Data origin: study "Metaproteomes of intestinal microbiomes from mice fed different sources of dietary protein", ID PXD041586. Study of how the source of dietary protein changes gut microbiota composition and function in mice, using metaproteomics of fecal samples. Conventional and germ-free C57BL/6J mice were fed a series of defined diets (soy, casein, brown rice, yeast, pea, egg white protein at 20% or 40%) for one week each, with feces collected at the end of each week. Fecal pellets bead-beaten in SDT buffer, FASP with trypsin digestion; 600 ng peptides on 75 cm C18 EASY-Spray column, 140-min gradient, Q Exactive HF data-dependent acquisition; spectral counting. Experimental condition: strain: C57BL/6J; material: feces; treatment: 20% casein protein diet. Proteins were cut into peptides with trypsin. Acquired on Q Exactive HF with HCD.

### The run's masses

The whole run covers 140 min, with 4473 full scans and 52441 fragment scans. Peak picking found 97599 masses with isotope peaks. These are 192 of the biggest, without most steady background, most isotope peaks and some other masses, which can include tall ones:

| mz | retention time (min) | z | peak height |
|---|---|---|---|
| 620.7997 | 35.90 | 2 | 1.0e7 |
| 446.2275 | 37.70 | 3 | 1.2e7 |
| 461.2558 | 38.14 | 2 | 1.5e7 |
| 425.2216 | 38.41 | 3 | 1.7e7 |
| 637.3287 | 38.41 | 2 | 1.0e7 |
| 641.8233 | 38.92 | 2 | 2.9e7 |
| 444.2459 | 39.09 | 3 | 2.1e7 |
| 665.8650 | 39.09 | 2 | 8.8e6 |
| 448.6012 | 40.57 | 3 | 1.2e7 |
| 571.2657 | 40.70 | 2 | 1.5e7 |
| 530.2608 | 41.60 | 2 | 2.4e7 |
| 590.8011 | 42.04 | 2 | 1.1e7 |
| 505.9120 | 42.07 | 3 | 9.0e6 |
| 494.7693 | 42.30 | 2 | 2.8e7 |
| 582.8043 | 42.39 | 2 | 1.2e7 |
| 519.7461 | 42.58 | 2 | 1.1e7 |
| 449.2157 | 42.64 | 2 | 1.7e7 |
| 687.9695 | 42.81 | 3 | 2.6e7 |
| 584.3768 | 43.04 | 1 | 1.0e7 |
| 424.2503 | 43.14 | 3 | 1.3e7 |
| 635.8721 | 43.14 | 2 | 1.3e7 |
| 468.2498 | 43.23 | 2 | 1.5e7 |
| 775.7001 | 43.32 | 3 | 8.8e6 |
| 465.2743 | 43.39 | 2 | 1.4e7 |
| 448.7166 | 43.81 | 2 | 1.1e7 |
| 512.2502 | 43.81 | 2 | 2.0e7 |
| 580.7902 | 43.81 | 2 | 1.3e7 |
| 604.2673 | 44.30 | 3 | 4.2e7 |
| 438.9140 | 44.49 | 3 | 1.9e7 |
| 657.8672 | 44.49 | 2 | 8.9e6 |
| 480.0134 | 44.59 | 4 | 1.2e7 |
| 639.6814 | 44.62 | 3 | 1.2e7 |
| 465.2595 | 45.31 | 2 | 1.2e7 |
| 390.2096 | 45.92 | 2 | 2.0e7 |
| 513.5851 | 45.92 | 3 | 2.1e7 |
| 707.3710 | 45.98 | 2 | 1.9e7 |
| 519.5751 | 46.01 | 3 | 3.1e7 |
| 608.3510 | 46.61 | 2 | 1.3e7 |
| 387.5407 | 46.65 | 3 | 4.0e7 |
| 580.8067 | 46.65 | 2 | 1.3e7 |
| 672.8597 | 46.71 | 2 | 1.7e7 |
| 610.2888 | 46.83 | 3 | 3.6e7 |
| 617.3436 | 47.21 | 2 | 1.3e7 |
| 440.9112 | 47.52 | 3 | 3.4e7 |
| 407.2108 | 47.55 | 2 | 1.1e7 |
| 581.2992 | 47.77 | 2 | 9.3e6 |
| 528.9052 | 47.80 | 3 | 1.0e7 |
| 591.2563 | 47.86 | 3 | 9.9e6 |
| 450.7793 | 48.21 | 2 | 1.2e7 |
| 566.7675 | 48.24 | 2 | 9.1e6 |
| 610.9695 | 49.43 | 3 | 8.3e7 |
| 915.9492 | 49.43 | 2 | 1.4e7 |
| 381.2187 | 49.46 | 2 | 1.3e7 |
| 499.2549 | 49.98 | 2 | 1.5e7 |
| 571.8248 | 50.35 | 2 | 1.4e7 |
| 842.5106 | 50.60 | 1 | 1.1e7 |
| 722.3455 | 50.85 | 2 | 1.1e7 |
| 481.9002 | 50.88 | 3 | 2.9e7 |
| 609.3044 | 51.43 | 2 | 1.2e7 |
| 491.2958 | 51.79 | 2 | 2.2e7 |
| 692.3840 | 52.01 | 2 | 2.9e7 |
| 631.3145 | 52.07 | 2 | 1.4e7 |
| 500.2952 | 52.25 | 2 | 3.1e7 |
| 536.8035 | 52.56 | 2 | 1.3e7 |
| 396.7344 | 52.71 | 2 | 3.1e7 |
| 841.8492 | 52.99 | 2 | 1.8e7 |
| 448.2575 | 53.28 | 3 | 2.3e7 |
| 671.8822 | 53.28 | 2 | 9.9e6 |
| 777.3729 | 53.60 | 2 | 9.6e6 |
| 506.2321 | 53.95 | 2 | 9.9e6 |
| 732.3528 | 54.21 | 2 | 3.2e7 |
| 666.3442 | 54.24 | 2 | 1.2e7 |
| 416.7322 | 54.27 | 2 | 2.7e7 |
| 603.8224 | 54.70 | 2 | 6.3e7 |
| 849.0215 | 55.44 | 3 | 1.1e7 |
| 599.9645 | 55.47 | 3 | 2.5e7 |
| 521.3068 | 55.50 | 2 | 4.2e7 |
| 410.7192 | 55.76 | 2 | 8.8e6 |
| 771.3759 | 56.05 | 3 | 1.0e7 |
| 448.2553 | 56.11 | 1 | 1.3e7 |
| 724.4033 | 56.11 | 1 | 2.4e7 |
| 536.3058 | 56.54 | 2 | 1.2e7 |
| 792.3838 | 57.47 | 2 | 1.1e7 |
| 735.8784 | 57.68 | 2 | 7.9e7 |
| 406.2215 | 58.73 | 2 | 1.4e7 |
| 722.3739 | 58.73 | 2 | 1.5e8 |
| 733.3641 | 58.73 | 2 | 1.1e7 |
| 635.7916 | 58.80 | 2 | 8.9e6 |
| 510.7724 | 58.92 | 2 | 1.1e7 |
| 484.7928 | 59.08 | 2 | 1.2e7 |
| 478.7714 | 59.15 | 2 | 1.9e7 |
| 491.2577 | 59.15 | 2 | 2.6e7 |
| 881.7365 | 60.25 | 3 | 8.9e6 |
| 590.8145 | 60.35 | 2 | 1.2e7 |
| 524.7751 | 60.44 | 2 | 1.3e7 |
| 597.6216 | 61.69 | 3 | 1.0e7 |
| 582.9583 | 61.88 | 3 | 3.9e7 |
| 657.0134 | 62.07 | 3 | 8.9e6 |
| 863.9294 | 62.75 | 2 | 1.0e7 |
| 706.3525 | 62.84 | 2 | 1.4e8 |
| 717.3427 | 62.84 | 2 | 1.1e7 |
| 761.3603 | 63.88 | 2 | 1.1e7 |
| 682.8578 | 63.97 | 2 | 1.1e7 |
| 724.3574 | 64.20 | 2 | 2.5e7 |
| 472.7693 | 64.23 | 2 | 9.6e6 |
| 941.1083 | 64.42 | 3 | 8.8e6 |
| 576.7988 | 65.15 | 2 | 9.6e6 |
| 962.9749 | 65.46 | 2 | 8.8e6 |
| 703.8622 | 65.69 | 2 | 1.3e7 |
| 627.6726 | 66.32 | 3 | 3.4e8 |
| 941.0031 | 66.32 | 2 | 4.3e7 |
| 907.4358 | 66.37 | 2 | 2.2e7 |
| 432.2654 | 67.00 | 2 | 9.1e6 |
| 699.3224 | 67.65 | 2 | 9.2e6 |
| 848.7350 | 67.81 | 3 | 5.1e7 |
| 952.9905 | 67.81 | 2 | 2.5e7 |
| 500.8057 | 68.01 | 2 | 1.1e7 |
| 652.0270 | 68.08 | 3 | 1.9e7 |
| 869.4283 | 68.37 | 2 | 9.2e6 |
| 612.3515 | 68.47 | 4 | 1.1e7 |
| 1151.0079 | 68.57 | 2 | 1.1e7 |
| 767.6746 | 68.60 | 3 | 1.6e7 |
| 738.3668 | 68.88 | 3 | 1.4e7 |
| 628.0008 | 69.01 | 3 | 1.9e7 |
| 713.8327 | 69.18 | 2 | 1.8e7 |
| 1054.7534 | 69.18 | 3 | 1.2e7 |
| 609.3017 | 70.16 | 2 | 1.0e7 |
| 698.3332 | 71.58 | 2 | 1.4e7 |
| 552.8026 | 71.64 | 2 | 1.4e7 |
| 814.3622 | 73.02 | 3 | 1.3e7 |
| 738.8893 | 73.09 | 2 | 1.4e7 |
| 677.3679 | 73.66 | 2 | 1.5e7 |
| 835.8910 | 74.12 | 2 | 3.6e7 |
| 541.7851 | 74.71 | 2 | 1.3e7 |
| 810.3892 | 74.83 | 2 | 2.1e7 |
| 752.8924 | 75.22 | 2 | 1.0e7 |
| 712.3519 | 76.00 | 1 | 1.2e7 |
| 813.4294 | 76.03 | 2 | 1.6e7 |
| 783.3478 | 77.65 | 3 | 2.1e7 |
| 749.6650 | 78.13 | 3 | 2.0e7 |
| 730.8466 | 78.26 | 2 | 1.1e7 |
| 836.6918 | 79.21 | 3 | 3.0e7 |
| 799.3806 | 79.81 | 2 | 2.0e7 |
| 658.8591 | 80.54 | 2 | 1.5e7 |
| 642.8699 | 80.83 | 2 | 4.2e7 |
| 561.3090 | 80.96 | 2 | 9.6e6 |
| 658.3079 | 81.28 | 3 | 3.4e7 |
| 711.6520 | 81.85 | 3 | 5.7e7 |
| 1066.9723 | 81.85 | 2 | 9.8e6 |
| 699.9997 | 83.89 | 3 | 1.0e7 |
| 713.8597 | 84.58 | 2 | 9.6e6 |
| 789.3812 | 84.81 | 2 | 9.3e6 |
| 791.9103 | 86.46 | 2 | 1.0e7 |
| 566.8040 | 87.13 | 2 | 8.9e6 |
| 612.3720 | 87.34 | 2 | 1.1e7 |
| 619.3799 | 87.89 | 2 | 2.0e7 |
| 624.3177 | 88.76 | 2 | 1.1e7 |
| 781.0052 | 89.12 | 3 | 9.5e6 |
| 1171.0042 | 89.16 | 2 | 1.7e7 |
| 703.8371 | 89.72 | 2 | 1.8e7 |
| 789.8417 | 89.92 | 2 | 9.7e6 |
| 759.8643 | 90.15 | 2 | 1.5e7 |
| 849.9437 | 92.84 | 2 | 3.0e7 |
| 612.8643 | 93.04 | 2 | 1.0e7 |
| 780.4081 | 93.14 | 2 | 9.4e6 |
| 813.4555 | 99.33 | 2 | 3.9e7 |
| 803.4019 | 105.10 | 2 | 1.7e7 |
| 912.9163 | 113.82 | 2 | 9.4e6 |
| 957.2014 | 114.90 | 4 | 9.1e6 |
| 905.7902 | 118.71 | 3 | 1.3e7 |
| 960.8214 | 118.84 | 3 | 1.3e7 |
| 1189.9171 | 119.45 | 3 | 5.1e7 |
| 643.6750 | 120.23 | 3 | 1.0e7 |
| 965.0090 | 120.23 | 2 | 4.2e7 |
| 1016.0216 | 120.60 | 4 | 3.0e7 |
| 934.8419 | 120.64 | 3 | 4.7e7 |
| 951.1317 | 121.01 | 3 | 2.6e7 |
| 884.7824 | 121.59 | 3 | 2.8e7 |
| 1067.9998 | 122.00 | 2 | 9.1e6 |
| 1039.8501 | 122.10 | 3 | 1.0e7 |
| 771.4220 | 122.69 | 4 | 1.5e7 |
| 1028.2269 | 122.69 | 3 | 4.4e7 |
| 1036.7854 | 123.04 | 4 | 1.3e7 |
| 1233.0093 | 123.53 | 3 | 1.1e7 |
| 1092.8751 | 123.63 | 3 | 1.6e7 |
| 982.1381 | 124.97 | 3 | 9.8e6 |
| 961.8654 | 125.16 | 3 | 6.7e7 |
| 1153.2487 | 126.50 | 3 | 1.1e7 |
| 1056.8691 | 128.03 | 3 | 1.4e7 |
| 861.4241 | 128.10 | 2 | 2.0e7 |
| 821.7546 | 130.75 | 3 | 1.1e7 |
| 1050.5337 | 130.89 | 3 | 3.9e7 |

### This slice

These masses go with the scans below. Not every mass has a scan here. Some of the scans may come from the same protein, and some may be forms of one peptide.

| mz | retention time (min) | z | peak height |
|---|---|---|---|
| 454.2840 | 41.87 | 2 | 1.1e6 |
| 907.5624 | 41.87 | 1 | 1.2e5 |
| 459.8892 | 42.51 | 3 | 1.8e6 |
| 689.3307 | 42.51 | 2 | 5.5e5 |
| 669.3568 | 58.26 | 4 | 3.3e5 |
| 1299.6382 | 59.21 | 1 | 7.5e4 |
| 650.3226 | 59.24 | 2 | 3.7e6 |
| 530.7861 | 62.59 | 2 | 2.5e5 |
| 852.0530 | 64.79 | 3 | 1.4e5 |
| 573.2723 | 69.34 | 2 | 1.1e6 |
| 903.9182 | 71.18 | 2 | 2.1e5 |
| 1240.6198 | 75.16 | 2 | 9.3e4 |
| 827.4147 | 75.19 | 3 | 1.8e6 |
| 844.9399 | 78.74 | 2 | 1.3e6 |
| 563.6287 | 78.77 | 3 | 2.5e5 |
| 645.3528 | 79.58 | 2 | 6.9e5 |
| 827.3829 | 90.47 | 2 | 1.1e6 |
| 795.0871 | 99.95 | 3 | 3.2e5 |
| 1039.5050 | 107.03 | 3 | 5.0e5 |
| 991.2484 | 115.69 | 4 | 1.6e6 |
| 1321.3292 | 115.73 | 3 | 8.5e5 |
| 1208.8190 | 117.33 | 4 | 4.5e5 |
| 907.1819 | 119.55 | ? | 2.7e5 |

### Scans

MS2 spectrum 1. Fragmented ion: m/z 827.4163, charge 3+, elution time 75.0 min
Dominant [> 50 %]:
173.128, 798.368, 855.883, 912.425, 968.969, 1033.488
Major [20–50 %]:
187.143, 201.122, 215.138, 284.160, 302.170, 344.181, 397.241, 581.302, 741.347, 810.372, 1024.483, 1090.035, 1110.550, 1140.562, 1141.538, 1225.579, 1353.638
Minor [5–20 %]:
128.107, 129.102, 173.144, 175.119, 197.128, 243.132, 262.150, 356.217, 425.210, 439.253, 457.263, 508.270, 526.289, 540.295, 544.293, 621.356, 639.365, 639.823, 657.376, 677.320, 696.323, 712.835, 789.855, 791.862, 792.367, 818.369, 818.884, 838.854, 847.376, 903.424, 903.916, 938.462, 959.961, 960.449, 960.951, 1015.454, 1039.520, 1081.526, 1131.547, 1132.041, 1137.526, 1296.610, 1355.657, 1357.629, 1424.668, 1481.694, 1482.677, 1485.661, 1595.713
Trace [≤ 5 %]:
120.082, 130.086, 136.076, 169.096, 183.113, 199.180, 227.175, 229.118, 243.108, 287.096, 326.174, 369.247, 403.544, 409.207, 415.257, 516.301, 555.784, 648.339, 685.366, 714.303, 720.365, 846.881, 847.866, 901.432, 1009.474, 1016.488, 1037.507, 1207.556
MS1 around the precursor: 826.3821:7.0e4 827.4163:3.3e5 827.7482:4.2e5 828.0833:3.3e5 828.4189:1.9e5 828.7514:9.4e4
Match: TVTLELLDNGAGADATKNDGVYSR [99%]
From: Calcium-activated chloride channel regulator 1 (Clca1, Q9D7Z6, Mus musculus)
Peak assignments: {"136.076": "Imm-Y", "173.128": "a2", "175.119": "y1", "183.113": "b2-H2O", "187.143": "int TL-CO", "197.128": "int TL-H2O", "199.180": "int LL-CO", "201.122": "b2", "215.138": "int TL", "227.175": "int LL", "229.118": "int LD", "243.108": "int NGA", "243.132": "int LE", "262.150": "y2", "284.160": "b3-H2O", "287.096": "int DNG", "302.170": "b3", "344.181": "int TLE", "356.217": "int LEL", "397.241": "b4-H2O", "415.257": "b4", "425.210": "y3", "457.263": "int TLEL", "516.301": "a5", "526.289": "b5-H2O", "544.293": "b5", "555.784": "y10++", "581.302": "y5", "639.365": "b6-H2O", "657.376": "b6", "677.320": "y13++", "696.323": "y6", "712.835": "y14++", "741.347": "y15++", "789.855": "y16-NH3++", "792.367": "y7-H2O", "798.368": "y16++", "810.372": "y7", "846.881": "y17-H2O++", "847.376": "y17-NH3++", "855.883": "y17++", "903.424": "y18-H2O++", "903.916": "y18-NH3++", "912.425": "y18++", "938.462": "y8", "959.961": "y19-H2O++", "960.449": "y19-NH3++", "960.951": "y19-NH3++ isotope", "968.969": "y19++", "1024.483": "y20-H2O++", "1033.488": "y20++", "1039.520": "y9", "1081.526": "y21-NH3++", "1090.035": "y21++", "1110.550": "y10", "1131.547": "y22-H2O++", "1132.041": "y22-NH3++", "1140.562": "y22++", "1207.556": "y11-H2O", "1225.579": "y11", "1296.610": "y12", "1353.638": "y13", "1424.668": "y14", "1481.694": "y15", "1595.713": "y16"}

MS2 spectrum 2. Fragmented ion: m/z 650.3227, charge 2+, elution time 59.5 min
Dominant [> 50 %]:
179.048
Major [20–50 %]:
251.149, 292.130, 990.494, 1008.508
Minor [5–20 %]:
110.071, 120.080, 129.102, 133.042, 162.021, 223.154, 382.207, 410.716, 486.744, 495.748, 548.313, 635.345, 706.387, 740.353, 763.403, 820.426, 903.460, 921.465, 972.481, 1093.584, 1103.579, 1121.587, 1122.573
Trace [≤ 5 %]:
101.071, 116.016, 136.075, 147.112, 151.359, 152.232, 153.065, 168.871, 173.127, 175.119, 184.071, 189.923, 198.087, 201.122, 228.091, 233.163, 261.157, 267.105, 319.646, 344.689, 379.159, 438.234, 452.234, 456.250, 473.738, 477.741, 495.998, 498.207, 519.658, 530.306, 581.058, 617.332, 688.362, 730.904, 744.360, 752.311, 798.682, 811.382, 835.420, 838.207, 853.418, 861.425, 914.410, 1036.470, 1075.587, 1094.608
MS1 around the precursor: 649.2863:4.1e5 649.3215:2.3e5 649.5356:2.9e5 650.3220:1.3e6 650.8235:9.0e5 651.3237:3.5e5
Match: HLPTVSAGGTSIC(+57.02) [99%]
From: Calcium-activated chloride channel regulator 1 (Clca1, Q9D7Z6, Mus musculus)
Peak assignments: {"110.071": "Imm-H", "133.042": "Imm-C(cam)", "173.127": "int TV-CO", "179.048": "y1", "201.122": "int TV", "223.154": "a2", "251.149": "b2", "292.130": "y2", "344.689": "b7-H2O++", "379.159": "y3", "382.207": "b8++", "410.716": "b9++", "452.234": "b10-H2O++", "495.748": "b11-H2O++", "530.306": "b5-H2O", "548.313": "b5", "617.332": "b6-H2O", "635.345": "b6", "688.362": "b7-H2O", "706.387": "b7", "752.311": "y8", "763.403": "b8", "820.426": "b9", "903.460": "b10-H2O", "921.465": "b10", "990.494": "b11-H2O", "1008.508": "b11", "1103.579": "b12-H2O", "1121.587": "b12"}

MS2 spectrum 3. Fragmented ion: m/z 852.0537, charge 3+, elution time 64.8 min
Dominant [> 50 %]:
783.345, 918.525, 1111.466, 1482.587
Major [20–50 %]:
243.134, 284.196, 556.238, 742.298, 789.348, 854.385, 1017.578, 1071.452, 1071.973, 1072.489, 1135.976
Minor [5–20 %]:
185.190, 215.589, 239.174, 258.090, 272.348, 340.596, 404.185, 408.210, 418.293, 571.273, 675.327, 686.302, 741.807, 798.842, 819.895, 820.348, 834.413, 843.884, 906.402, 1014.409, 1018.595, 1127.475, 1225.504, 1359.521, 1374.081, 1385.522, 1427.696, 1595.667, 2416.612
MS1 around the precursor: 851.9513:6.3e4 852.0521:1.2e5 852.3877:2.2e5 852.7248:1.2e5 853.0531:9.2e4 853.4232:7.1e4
Match: GLLESEDSKLPC(+57.02)NPC(+57.02)APDYSSSK [99%]
From: Keratin, type I cuticular Ha5 (Krt35, Q497I4, Mus musculus) (or a close relative), a common contaminant
Peak assignments: {"243.134": "int LE", "258.090": "int PC(+57.02)", "284.196": "b3", "408.210": "y4", "556.238": "y10++", "571.273": "y5", "686.302": "y6", "741.807": "y13++", "783.345": "y7", "789.348": "y14-H2O++", "854.385": "y8", "1014.409": "y9", "1071.452": "y19++", "1111.466": "y10", "1127.475": "y20-NH3++", "1135.976": "y20++", "1225.504": "y11", "1385.522": "y12", "1482.587": "y13", "1595.667": "y14"}

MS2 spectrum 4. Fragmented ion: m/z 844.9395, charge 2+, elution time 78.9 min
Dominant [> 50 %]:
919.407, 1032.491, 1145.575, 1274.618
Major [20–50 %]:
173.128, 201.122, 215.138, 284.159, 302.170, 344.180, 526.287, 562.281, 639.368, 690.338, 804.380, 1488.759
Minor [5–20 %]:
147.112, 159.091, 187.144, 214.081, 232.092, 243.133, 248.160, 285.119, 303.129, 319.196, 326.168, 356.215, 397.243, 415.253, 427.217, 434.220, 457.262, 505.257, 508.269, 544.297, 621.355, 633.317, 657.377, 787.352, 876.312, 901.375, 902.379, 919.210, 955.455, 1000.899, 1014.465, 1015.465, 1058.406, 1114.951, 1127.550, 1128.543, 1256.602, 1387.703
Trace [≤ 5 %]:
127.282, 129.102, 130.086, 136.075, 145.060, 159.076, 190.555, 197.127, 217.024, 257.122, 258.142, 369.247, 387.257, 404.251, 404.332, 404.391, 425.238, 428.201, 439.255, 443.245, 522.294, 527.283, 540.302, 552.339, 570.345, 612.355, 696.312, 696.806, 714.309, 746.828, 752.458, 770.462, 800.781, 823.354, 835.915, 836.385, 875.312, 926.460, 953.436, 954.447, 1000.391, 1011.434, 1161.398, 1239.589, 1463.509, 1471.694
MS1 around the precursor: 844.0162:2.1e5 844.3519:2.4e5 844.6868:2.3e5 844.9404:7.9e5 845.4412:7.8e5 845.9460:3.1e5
Against scan 1, the neutral mass is about 791.36 Da lighter. Recurring here: scan 1's b2, b3, b4, b5 and b6. Moved by the same mass: that scan's y9 to 248.160 (y2 here), y10 to 319.196 (y3 here), y11 to 434.220 (y4 here), y12 to 505.257 (y5 here), y13 to 562.281 (y6 here).
Match: TVTLELLDNGAGADATK [99%]
From: Calcium-activated chloride channel regulator 1 (Clca1, Q9D7Z6, Mus musculus)
Peak assignments: {"129.102": "y1-H2O", "130.086": "y1-NH3", "147.112": "y1", "173.128": "a2", "187.144": "int TL-CO", "197.127": "int TL-H2O", "201.122": "b2", "215.138": "int TL", "243.133": "int LE", "248.160": "y2", "257.122": "int GAGA", "284.159": "b3-H2O", "302.170": "b3", "319.196": "y3", "326.168": "int TLE-H2O", "344.180": "int TLE", "356.215": "int LEL", "387.257": "a4", "397.243": "b4-H2O", "415.253": "b4", "434.220": "y4", "443.245": "int VTLE", "457.262": "int TLEL", "505.257": "y5", "526.287": "b5-H2O", "544.297": "b5", "562.281": "y6", "633.317": "y7", "639.368": "b6-H2O", "657.377": "b6", "690.338": "y8", "752.458": "b7-H2O", "770.462": "b7", "787.352": "y9-NH3", "804.380": "y9", "902.379": "y10-NH3", "919.407": "y10", "1015.465": "y11-NH3", "1032.491": "y11", "1128.543": "y12-NH3", "1145.575": "y12", "1256.602": "y13-H2O", "1274.618": "y13", "1387.703": "y14", "1488.759": "y15"}

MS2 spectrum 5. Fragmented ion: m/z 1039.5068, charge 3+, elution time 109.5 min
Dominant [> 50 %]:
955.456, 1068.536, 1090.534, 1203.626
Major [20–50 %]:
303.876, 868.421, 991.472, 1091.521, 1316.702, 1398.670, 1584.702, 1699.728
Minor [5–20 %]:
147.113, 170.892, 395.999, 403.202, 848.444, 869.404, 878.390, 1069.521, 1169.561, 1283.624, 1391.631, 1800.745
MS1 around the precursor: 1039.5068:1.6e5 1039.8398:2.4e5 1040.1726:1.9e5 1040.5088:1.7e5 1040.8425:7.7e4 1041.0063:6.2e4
Match: KYPTDGSEIVLLTDGEDNTISSC(+57.02)FDLVK [90%]
From: Calcium-activated chloride channel regulator 1 (Clca1, Q9D7Z6, Mus musculus)
Peak assignments: {"147.113": "y1", "868.421": "y7", "878.390": "b8", "955.456": "y8", "991.472": "b9", "1068.536": "y9", "1090.534": "b10", "1203.626": "b11", "1283.624": "y11", "1316.702": "b12", "1398.670": "y12", "1584.702": "y14", "1699.728": "y15"}

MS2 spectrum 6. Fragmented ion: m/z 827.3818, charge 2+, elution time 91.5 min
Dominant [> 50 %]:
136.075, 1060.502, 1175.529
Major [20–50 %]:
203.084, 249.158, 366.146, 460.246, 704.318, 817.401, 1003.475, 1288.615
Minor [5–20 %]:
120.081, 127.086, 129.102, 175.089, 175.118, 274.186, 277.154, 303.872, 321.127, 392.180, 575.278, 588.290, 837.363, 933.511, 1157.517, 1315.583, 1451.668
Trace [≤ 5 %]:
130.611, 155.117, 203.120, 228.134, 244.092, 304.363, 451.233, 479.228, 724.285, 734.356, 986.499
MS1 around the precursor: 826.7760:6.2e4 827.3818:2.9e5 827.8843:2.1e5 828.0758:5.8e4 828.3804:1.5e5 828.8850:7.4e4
Match: AMYIDGWIEDGEVR [99%]
From: Calcium-activated chloride channel regulator 1 (Clca1, Q9D7Z6, Mus musculus)
Peak assignments: {"136.075": "Imm-Y", "175.089": "a2", "175.118": "y1", "203.084": "b2", "249.158": "int YI-CO", "274.186": "y2", "277.154": "int YI", "366.146": "b3", "392.180": "int YID", "451.233": "a4", "460.246": "y4", "479.228": "b4", "575.278": "y5", "704.318": "y6", "817.401": "y7", "837.363": "b7", "1003.475": "y8", "1060.502": "y9", "1157.517": "y10-H2O", "1175.529": "y10", "1288.615": "y11", "1451.668": "y12"}

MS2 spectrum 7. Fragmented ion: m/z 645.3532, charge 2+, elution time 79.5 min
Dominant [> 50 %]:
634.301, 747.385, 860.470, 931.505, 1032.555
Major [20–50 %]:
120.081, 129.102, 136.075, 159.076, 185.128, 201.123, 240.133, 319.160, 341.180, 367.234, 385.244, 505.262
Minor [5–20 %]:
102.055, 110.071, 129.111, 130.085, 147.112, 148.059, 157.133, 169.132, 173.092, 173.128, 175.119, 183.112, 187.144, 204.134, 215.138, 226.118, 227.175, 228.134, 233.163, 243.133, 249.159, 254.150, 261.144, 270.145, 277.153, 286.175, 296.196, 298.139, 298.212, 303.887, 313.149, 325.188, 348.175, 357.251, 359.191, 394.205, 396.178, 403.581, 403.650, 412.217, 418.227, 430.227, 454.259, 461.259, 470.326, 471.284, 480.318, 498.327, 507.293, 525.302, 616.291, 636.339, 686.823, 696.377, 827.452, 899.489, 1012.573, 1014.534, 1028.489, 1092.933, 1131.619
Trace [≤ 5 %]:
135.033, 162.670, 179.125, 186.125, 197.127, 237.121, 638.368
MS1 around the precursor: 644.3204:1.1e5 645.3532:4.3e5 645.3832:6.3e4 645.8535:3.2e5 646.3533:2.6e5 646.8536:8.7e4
Match: ASVTALIESVN(+0.98)GK [99%]
From: Calcium-activated chloride channel regulator 1 (Clca1, Q9D7Z6, Mus musculus)
Peak assignments: {"102.055": "Imm-E", "129.102": "y1-H2O", "130.085": "y1-NH3", "147.112": "y1", "157.133": "int AL-CO", "159.076": "b2", "173.092": "int TA", "173.128": "int VT-CO", "183.112": "int VT-H2O", "185.128": "int AL", "186.125": "y2-H2O", "201.123": "int VT", "204.134": "y2", "215.138": "int IE-CO", "227.175": "int LI", "240.133": "b3-H2O", "243.133": "int IE", "286.175": "int TAL", "298.212": "int ALI", "319.160": "y3", "341.180": "b4-H2O", "359.191": "b4", "385.244": "int VTAL", "412.217": "b5-H2O", "418.227": "y4", "430.227": "b5", "505.262": "y5", "525.302": "b6-H2O", "616.291": "y6-H2O", "634.301": "y6", "636.339": "precursor-H2O++", "747.385": "y7", "860.470": "y8", "931.505": "y9", "1014.534": "y10-H2O", "1032.555": "y10", "1131.619": "y11"}

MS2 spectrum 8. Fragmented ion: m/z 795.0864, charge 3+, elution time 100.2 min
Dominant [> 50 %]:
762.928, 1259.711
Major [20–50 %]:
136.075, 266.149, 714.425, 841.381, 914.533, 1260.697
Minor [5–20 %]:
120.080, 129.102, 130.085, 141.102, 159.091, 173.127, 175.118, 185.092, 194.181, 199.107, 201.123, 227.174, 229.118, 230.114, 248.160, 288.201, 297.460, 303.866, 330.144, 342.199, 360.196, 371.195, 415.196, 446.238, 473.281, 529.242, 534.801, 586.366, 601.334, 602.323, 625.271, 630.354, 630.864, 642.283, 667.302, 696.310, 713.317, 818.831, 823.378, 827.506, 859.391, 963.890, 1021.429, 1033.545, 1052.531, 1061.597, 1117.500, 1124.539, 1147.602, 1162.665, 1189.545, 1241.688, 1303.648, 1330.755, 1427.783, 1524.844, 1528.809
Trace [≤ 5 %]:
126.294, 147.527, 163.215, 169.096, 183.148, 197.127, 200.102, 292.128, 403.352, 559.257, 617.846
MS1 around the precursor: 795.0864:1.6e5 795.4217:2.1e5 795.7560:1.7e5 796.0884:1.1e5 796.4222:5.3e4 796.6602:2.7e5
Match: QTTPMTAQPPAPTFSLLQIGQR [99%]
From: Calcium-activated chloride channel regulator 1 (Clca1, Q9D7Z6, Mus musculus)
Peak assignments: {"120.080": "Imm-F", "141.102": "int PA-CO", "169.096": "int PA", "173.127": "int SL-CO", "175.118": "y1", "199.107": "int TP", "200.102": "int AQ", "201.123": "int SL", "227.174": "int LL", "230.114": "b2", "266.149": "int PPA", "330.144": "int TPM", "360.196": "y3", "473.281": "y4", "529.242": "int PMTAQ", "559.257": "b5", "601.334": "y5", "630.354": "y11++", "642.283": "b6-H2O", "713.317": "b7-H2O", "714.425": "y6", "762.928": "y14++", "827.506": "y7", "841.381": "b8-H2O", "859.391": "b8", "914.533": "y8", "1061.597": "y9", "1124.539": "b11", "1162.665": "y10", "1241.688": "y11-H2O", "1259.711": "y11", "1330.755": "y12", "1427.783": "y13", "1524.844": "y14"}

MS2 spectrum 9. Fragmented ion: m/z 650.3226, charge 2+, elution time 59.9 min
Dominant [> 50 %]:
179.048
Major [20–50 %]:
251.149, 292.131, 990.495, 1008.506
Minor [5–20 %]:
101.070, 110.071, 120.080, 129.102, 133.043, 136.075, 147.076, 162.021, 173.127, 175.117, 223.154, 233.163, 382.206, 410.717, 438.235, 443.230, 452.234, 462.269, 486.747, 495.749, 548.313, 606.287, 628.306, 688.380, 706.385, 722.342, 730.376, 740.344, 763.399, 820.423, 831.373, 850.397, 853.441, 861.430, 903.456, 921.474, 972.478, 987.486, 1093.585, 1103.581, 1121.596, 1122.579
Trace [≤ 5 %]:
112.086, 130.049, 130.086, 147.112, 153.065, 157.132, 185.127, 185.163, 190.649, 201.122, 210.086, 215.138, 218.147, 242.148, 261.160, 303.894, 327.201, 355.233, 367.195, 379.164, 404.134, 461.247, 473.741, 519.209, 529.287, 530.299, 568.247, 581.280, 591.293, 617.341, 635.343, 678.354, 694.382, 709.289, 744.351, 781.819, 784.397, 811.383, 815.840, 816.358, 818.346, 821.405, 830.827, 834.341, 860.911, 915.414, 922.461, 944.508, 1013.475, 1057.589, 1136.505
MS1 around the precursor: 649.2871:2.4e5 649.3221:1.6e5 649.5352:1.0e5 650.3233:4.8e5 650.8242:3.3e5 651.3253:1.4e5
The same precursor as scan 2 and at about the same time. Recurring here: that scan's b9, b9++, b10, b11, b12, y1, y2 and y3.
Match: HLPTVSAGGTSIC(+57.02) [99%]
From: Calcium-activated chloride channel regulator 1 (Clca1, Q9D7Z6, Mus musculus)
Peak assignments: {"110.071": "Imm-H", "133.043": "Imm-C(cam)", "173.127": "int TV-CO", "179.048": "y1", "201.122": "int TV", "223.154": "a2", "251.149": "b2", "292.131": "y2", "379.164": "y3", "382.206": "b8++", "410.717": "b9++", "452.234": "b10-H2O++", "461.247": "b10++", "495.749": "b11-H2O++", "530.299": "b5-H2O", "548.313": "b5", "617.341": "b6-H2O", "635.343": "b6", "688.380": "b7-H2O", "706.385": "b7", "763.399": "b8", "820.423": "b9", "903.456": "b10-H2O", "921.474": "b10", "990.495": "b11-H2O", "1008.506": "b11", "1103.581": "b12-H2O", "1121.596": "b12"}

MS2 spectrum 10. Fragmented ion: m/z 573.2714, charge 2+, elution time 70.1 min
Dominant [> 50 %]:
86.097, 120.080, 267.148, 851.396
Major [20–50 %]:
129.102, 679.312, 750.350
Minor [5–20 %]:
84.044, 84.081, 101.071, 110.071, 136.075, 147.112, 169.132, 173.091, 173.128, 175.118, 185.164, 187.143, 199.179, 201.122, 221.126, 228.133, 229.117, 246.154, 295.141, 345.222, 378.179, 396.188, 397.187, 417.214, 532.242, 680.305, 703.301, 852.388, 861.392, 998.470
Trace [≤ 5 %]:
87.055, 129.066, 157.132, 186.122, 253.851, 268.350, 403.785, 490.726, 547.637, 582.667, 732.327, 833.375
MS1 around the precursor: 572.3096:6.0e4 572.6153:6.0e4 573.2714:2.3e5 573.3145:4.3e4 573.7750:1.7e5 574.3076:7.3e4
Match: FFTAFDANGR [99%]
From: Calcium-activated chloride channel regulator 1 (Clca1, Q9D7Z6, Mus musculus)
Peak assignments: {"87.055": "Imm-N", "120.080": "Imm-F", "173.091": "int TA", "175.118": "y1", "267.148": "a2", "295.141": "b2", "378.179": "b3-H2O", "396.188": "b3", "417.214": "y4", "490.726": "y9-H2O++", "532.242": "y5", "679.312": "y6", "732.327": "y7-H2O", "750.350": "y7", "833.375": "y8-H2O", "851.396": "y8", "998.470": "y9"}

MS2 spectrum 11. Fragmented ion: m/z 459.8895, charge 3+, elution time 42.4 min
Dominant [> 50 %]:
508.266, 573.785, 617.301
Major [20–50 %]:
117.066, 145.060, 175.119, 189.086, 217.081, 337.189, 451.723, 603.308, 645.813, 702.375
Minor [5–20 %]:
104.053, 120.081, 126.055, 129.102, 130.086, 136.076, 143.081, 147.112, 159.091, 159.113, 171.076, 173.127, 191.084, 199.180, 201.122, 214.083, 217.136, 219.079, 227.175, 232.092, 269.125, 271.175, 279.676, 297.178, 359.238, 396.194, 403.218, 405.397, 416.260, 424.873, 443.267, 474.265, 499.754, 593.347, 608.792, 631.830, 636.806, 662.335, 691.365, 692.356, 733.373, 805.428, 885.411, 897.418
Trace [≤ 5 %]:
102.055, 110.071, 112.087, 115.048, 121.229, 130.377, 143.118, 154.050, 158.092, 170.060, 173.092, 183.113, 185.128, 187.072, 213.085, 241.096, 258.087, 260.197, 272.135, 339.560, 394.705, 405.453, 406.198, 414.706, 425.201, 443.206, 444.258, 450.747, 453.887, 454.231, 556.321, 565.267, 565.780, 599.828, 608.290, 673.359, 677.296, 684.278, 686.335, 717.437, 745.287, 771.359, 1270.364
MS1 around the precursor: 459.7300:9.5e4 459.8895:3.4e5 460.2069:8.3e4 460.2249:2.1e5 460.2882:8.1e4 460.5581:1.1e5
Match: SGSMLNDDRLNR [99%]
From: Calcium-activated chloride channel regulator 1 (Clca1, Q9D7Z6, Mus musculus)
Peak assignments: {"104.053": "Imm-M", "112.087": "Imm-R-NH3", "117.066": "a2", "145.060": "b2", "158.092": "y1-NH3", "175.119": "y1", "191.084": "int SM-CO", "214.083": "b3-H2O", "219.079": "int SM", "232.092": "b3", "272.135": "y2-NH3", "279.676": "y4++", "337.189": "y5++", "394.705": "y6++", "451.723": "y7++", "453.887": "precursor-H2O+++", "499.754": "y8-NH3++", "508.266": "y8++", "565.267": "y9-NH3++", "573.785": "y9++", "608.792": "y10-NH3++", "617.301": "y10++", "636.806": "y11-H2O++", "645.813": "y11++", "885.411": "y7-NH3"}

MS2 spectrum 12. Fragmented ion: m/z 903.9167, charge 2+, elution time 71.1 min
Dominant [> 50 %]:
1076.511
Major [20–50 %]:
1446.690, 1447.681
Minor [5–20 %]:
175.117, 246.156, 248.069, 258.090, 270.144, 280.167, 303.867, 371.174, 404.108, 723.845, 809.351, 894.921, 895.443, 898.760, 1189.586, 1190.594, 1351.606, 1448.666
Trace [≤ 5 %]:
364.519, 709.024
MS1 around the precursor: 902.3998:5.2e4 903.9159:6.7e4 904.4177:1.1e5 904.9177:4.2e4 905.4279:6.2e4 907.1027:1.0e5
Match: SC(+57.02)LPC(+57.02)LPAVSC(+57.02)STGAAR [90%]
From: Keratin, type I cuticular Ha5 (Krt35, Q497I4, Mus musculus) (or a close relative), a common contaminant
Peak assignments: {"175.117": "y1", "246.156": "y2", "248.069": "b2", "258.090": "int PC(+57.02)", "371.174": "int C(+57.02)LP", "723.845": "y14++", "809.351": "y8", "894.921": "precursor-H2O++", "1076.511": "y11", "1189.586": "y12", "1190.594": "y12 isotope", "1446.690": "y14", "1447.681": "y14 isotope"}

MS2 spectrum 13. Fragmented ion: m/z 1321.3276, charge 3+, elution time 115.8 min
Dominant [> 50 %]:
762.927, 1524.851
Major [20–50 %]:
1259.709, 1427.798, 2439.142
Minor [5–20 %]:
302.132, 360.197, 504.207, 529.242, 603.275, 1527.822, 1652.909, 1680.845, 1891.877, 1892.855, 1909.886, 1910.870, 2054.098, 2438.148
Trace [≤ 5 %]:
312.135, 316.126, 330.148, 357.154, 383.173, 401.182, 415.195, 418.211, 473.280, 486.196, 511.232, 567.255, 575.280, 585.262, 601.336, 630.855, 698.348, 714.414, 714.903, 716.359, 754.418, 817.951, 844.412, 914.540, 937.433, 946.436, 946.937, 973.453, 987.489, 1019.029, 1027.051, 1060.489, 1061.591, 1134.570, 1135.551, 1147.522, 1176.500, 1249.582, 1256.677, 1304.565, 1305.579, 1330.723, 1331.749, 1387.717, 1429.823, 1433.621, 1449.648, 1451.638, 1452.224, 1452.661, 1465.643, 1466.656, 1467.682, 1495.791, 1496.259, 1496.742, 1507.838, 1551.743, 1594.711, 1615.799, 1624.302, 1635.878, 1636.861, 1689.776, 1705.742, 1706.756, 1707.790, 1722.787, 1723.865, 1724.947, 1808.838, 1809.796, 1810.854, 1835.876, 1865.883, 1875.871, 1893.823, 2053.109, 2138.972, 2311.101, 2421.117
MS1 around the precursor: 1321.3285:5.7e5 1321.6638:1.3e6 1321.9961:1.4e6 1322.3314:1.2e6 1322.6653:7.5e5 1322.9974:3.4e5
Relative to scan 8, the neutral mass is about 1578.72 Da heavier. The peaks in common include scan 8's y5, y6, y8, y9, y11, y13, y14 and y14++. Shifted by that mass: that scan's b2 to 1808.838 (b15 here), b8 to 2438.148 (b21 here).
Match: STWEVIQESEDFKQTTPMTAQPPAPTFSLLQIGQR [99%]
From: Calcium-activated chloride channel regulator 1 (Clca1, Q9D7Z6, Mus musculus)
Peak assignments: {"312.135": "int TPM-H2O", "316.126": "int WE", "330.148": "int TPM", "357.154": "b3-H2O", "360.197": "y3", "401.182": "int PMTA", "415.195": "int WEV", "473.280": "y4", "486.196": "b4-H2O", "504.207": "b4", "529.242": "int PMTAQ", "575.280": "a5", "585.262": "b5-H2O", "601.336": "y5", "603.275": "b5", "698.348": "b6-H2O", "714.414": "y6", "716.359": "b6", "754.418": "y14-NH3++", "762.927": "y14++", "817.951": "y15-H2O++", "844.412": "b7", "914.540": "y8", "946.436": "b16-H2O++", "946.937": "b16-NH3++", "973.453": "b8", "1027.051": "y19++", "1060.489": "b9", "1061.591": "y9", "1259.709": "y11", "1304.565": "b11", "1305.579": "b11 isotope", "1330.723": "y12", "1427.798": "y13", "1433.621": "b12-H2O", "1451.638": "b12", "1507.838": "y14-NH3", "1524.851": "y14", "1615.799": "b29-H2O++", "1635.878": "y15-NH3", "1652.909": "y15", "1689.776": "b14-H2O", "1707.790": "b14", "1808.838": "b15", "1891.877": "b16-H2O", "1892.855": "b16-NH3", "1909.886": "b16", "2053.109": "y19", "2054.098": "y19 isotope", "2421.117": "b21-NH3", "2438.148": "b21", "2439.142": "b21 isotope"}

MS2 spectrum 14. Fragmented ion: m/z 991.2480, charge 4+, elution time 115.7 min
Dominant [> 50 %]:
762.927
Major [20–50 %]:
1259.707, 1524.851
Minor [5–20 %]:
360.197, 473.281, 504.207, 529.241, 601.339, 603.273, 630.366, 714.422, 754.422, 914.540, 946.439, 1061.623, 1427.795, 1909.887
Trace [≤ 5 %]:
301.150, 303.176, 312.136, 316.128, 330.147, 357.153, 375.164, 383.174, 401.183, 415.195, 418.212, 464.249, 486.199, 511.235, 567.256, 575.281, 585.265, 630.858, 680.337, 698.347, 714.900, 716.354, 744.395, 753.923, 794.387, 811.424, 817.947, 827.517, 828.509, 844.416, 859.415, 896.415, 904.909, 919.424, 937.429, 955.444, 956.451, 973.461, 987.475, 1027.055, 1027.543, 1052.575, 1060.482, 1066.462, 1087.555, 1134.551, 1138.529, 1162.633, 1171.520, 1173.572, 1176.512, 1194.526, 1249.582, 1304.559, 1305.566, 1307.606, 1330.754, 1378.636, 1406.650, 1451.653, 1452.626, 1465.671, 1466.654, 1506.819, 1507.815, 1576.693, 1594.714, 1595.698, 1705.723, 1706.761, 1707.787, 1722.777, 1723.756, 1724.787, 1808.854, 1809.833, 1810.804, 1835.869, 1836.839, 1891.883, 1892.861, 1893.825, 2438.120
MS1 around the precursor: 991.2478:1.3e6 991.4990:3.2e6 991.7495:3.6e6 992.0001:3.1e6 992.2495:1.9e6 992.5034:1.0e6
The same neutral mass as scan 13, in a different charge state and at about the same time. The peaks in common include that scan's y5, y6, y8, y11, y13, y14, y14++ and y19++.
Match: STWEVIQESEDFKQTTPMTAQPPAPTFSLLQIGQR [99%]
From: Calcium-activated chloride channel regulator 1 (Clca1, Q9D7Z6, Mus musculus)
Peak assignments: {"301.150": "int TAQ", "303.176": "y2", "312.136": "int TPM-H2O", "316.128": "int WE", "330.147": "int TPM", "357.153": "b3-H2O", "360.197": "y3", "375.164": "b3", "401.183": "int PMTA", "415.195": "int WEV", "464.249": "int PPAPT", "473.281": "y4", "486.199": "b4-H2O", "504.207": "b4", "529.241": "int PMTAQ", "575.281": "a5", "585.265": "b5-H2O", "601.339": "y5", "603.273": "b5", "630.366": "y11++", "698.347": "b6-H2O", "714.422": "y6", "716.354": "b6", "753.923": "y14-H2O++", "754.422": "y14-NH3++", "762.927": "y14++", "817.947": "y15-H2O++", "827.517": "y7", "844.416": "b7", "896.415": "b15-NH3++", "904.909": "b15++", "914.540": "y8", "946.439": "b16-H2O++", "955.444": "b16++", "973.461": "b8", "1027.055": "y19++", "1060.482": "b9", "1061.623": "y9", "1171.520": "b10-H2O", "1259.707": "y11", "1304.559": "b11", "1305.566": "b11 isotope", "1307.606": "b23-H2O++", "1330.754": "y12", "1427.795": "y13", "1451.653": "b12", "1506.819": "y14-H2O", "1507.815": "y14-NH3", "1524.851": "y14", "1707.787": "b14", "1808.854": "b15", "1891.883": "b16-H2O", "1892.861": "b16-NH3", "1909.887": "b16", "2438.120": "b21"}

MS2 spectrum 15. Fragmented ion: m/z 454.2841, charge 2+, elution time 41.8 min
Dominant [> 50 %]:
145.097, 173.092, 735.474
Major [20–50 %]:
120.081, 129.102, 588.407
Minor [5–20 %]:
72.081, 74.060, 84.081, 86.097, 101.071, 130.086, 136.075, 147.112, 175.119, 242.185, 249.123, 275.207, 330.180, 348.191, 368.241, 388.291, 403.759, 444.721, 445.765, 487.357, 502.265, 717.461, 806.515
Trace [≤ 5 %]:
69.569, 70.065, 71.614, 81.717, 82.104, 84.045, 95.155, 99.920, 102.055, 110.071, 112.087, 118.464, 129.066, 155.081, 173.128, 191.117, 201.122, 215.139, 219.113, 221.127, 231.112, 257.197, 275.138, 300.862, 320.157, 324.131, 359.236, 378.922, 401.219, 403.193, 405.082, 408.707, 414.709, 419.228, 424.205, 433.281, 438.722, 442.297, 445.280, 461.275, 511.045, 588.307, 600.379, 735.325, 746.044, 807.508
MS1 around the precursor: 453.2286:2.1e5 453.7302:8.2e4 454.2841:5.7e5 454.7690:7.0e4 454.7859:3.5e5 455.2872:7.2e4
Match: TAFTVIKK [99%]
From: Calcium-activated chloride channel regulator 1 (Clca1, Q9D7Z6, Mus musculus)
Peak assignments: {"72.081": "Imm-V", "74.060": "a1", "84.081": "Imm-K-NH3", "86.097": "Imm-L/I", "120.081": "Imm-F", "129.102": "y1-H2O", "130.086": "y1-NH3", "145.097": "a2", "147.112": "y1", "155.081": "b2-H2O", "173.092": "b2", "173.128": "int TV-CO", "191.117": "int AF-CO", "201.122": "int TV", "219.113": "int AF", "221.127": "int FT-CO", "231.112": "int FT-H2O", "242.185": "int IK", "249.123": "int FT", "257.197": "y2-H2O", "275.207": "y2", "320.157": "b3", "330.180": "int FTV-H2O", "348.191": "int FTV", "359.236": "y6-H2O++", "368.241": "y6++", "388.291": "y3", "403.193": "b4-H2O", "403.759": "y7++", "419.228": "int AFTV", "445.280": "precursor-H2O++", "445.765": "precursor-NH3++", "461.275": "int FTVI", "487.357": "y4", "502.265": "b5-H2O", "588.407": "y5", "717.461": "y6-H2O", "735.474": "y6", "806.515": "y7"}

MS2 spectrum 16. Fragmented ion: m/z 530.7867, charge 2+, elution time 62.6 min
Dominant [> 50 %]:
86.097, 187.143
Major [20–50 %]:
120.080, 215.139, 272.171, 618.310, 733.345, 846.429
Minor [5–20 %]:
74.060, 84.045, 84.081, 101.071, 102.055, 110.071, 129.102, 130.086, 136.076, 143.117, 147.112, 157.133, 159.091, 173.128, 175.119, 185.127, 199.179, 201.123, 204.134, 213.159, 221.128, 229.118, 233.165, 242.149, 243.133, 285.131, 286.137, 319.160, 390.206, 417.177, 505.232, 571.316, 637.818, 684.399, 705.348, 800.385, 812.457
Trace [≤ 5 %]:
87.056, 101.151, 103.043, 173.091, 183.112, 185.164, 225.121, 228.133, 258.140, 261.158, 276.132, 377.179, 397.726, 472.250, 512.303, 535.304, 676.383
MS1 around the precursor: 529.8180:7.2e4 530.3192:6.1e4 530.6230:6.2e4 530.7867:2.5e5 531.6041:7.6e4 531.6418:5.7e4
Match: TLLDIDNTR [90%]
From: Keratin, type I cytoskeletal 9 (KRT9, P35527, Homo sapiens) (or a close relative), a common contaminant
Peak assignments: {"74.060": "a1", "86.097": "Imm-L/I", "87.056": "Imm-N", "175.119": "y1", "187.143": "a2", "201.123": "int LD-CO", "215.139": "b2", "229.118": "int LD", "390.206": "y3", "505.232": "y4", "733.345": "y6", "846.429": "y7"}

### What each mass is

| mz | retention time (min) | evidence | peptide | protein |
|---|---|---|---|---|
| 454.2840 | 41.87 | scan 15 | TAFTVIKK | Clca1 |
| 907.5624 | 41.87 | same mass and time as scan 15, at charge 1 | TAFTVIKK | Clca1 |
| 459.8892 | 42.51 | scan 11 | SGSMLNDDRLNR | Clca1 |
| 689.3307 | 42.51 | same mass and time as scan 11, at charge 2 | SGSMLNDDRLNR | Clca1 |
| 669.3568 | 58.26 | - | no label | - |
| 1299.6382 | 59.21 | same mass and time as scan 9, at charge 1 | HLPTVSAGGTSIC(+57.02) | Clca1 |
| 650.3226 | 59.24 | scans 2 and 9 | HLPTVSAGGTSIC(+57.02) | Clca1 |
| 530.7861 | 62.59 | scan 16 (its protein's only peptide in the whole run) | TLLDIDNTR | KRT9 of Homo sapiens (or a close relative), a contaminant (rests on one peptide) |
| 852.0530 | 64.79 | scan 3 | GLLESEDSKLPC(+57.02)NPC(+57.02)APDYSSSK | Krt35 (or a close relative), a contaminant |
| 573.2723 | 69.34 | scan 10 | FFTAFDANGR | Clca1 |
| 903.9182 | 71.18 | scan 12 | SC(+57.02)LPC(+57.02)LPAVSC(+57.02)STGAAR | Krt35 (or a close relative), a contaminant |
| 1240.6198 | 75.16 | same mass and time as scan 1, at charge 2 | TVTLELLDNGAGADATKNDGVYSR | Clca1 |
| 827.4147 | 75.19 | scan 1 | TVTLELLDNGAGADATKNDGVYSR | Clca1 |
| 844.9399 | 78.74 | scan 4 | TVTLELLDNGAGADATK | Clca1 |
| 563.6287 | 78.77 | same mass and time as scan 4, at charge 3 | TVTLELLDNGAGADATK | Clca1 |
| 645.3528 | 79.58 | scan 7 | ASVTALIESVN(+0.98)GK | Clca1 |
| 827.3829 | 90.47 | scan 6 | AMYIDGWIEDGEVR | Clca1 |
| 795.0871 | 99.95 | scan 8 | QTTPMTAQPPAPTFSLLQIGQR | Clca1 |
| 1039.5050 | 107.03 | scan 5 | KYPTDGSEIVLLTDGEDNTISSC(+57.02)FDLVK | Clca1 |
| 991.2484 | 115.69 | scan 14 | STWEVIQESEDFKQTTPMTAQPPAPTFSLLQIGQR | Clca1 |
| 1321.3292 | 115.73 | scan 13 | STWEVIQESEDFKQTTPMTAQPPAPTFSLLQIGQR | Clca1 |
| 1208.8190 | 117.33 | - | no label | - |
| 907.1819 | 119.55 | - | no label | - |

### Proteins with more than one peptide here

- Scans 1, 2, 4, 5, 6, 7, 8, 9, 10, 11, 13, 14 and 15: 11 peptides of Calcium-activated chloride channel regulator 1 (Clca1, Q9D7Z6, Mus musculus). These scans cover residues 272-306, 315-326, 375-387, 392-427, 625-671 and 696-709 of its 913 residues.
- Scans 3 and 12: 2 peptides of Keratin, type I cuticular Ha5 (Krt35, Q497I4, Mus musculus), a common contaminant. These scans cover residues 399-438 of its 455 residues.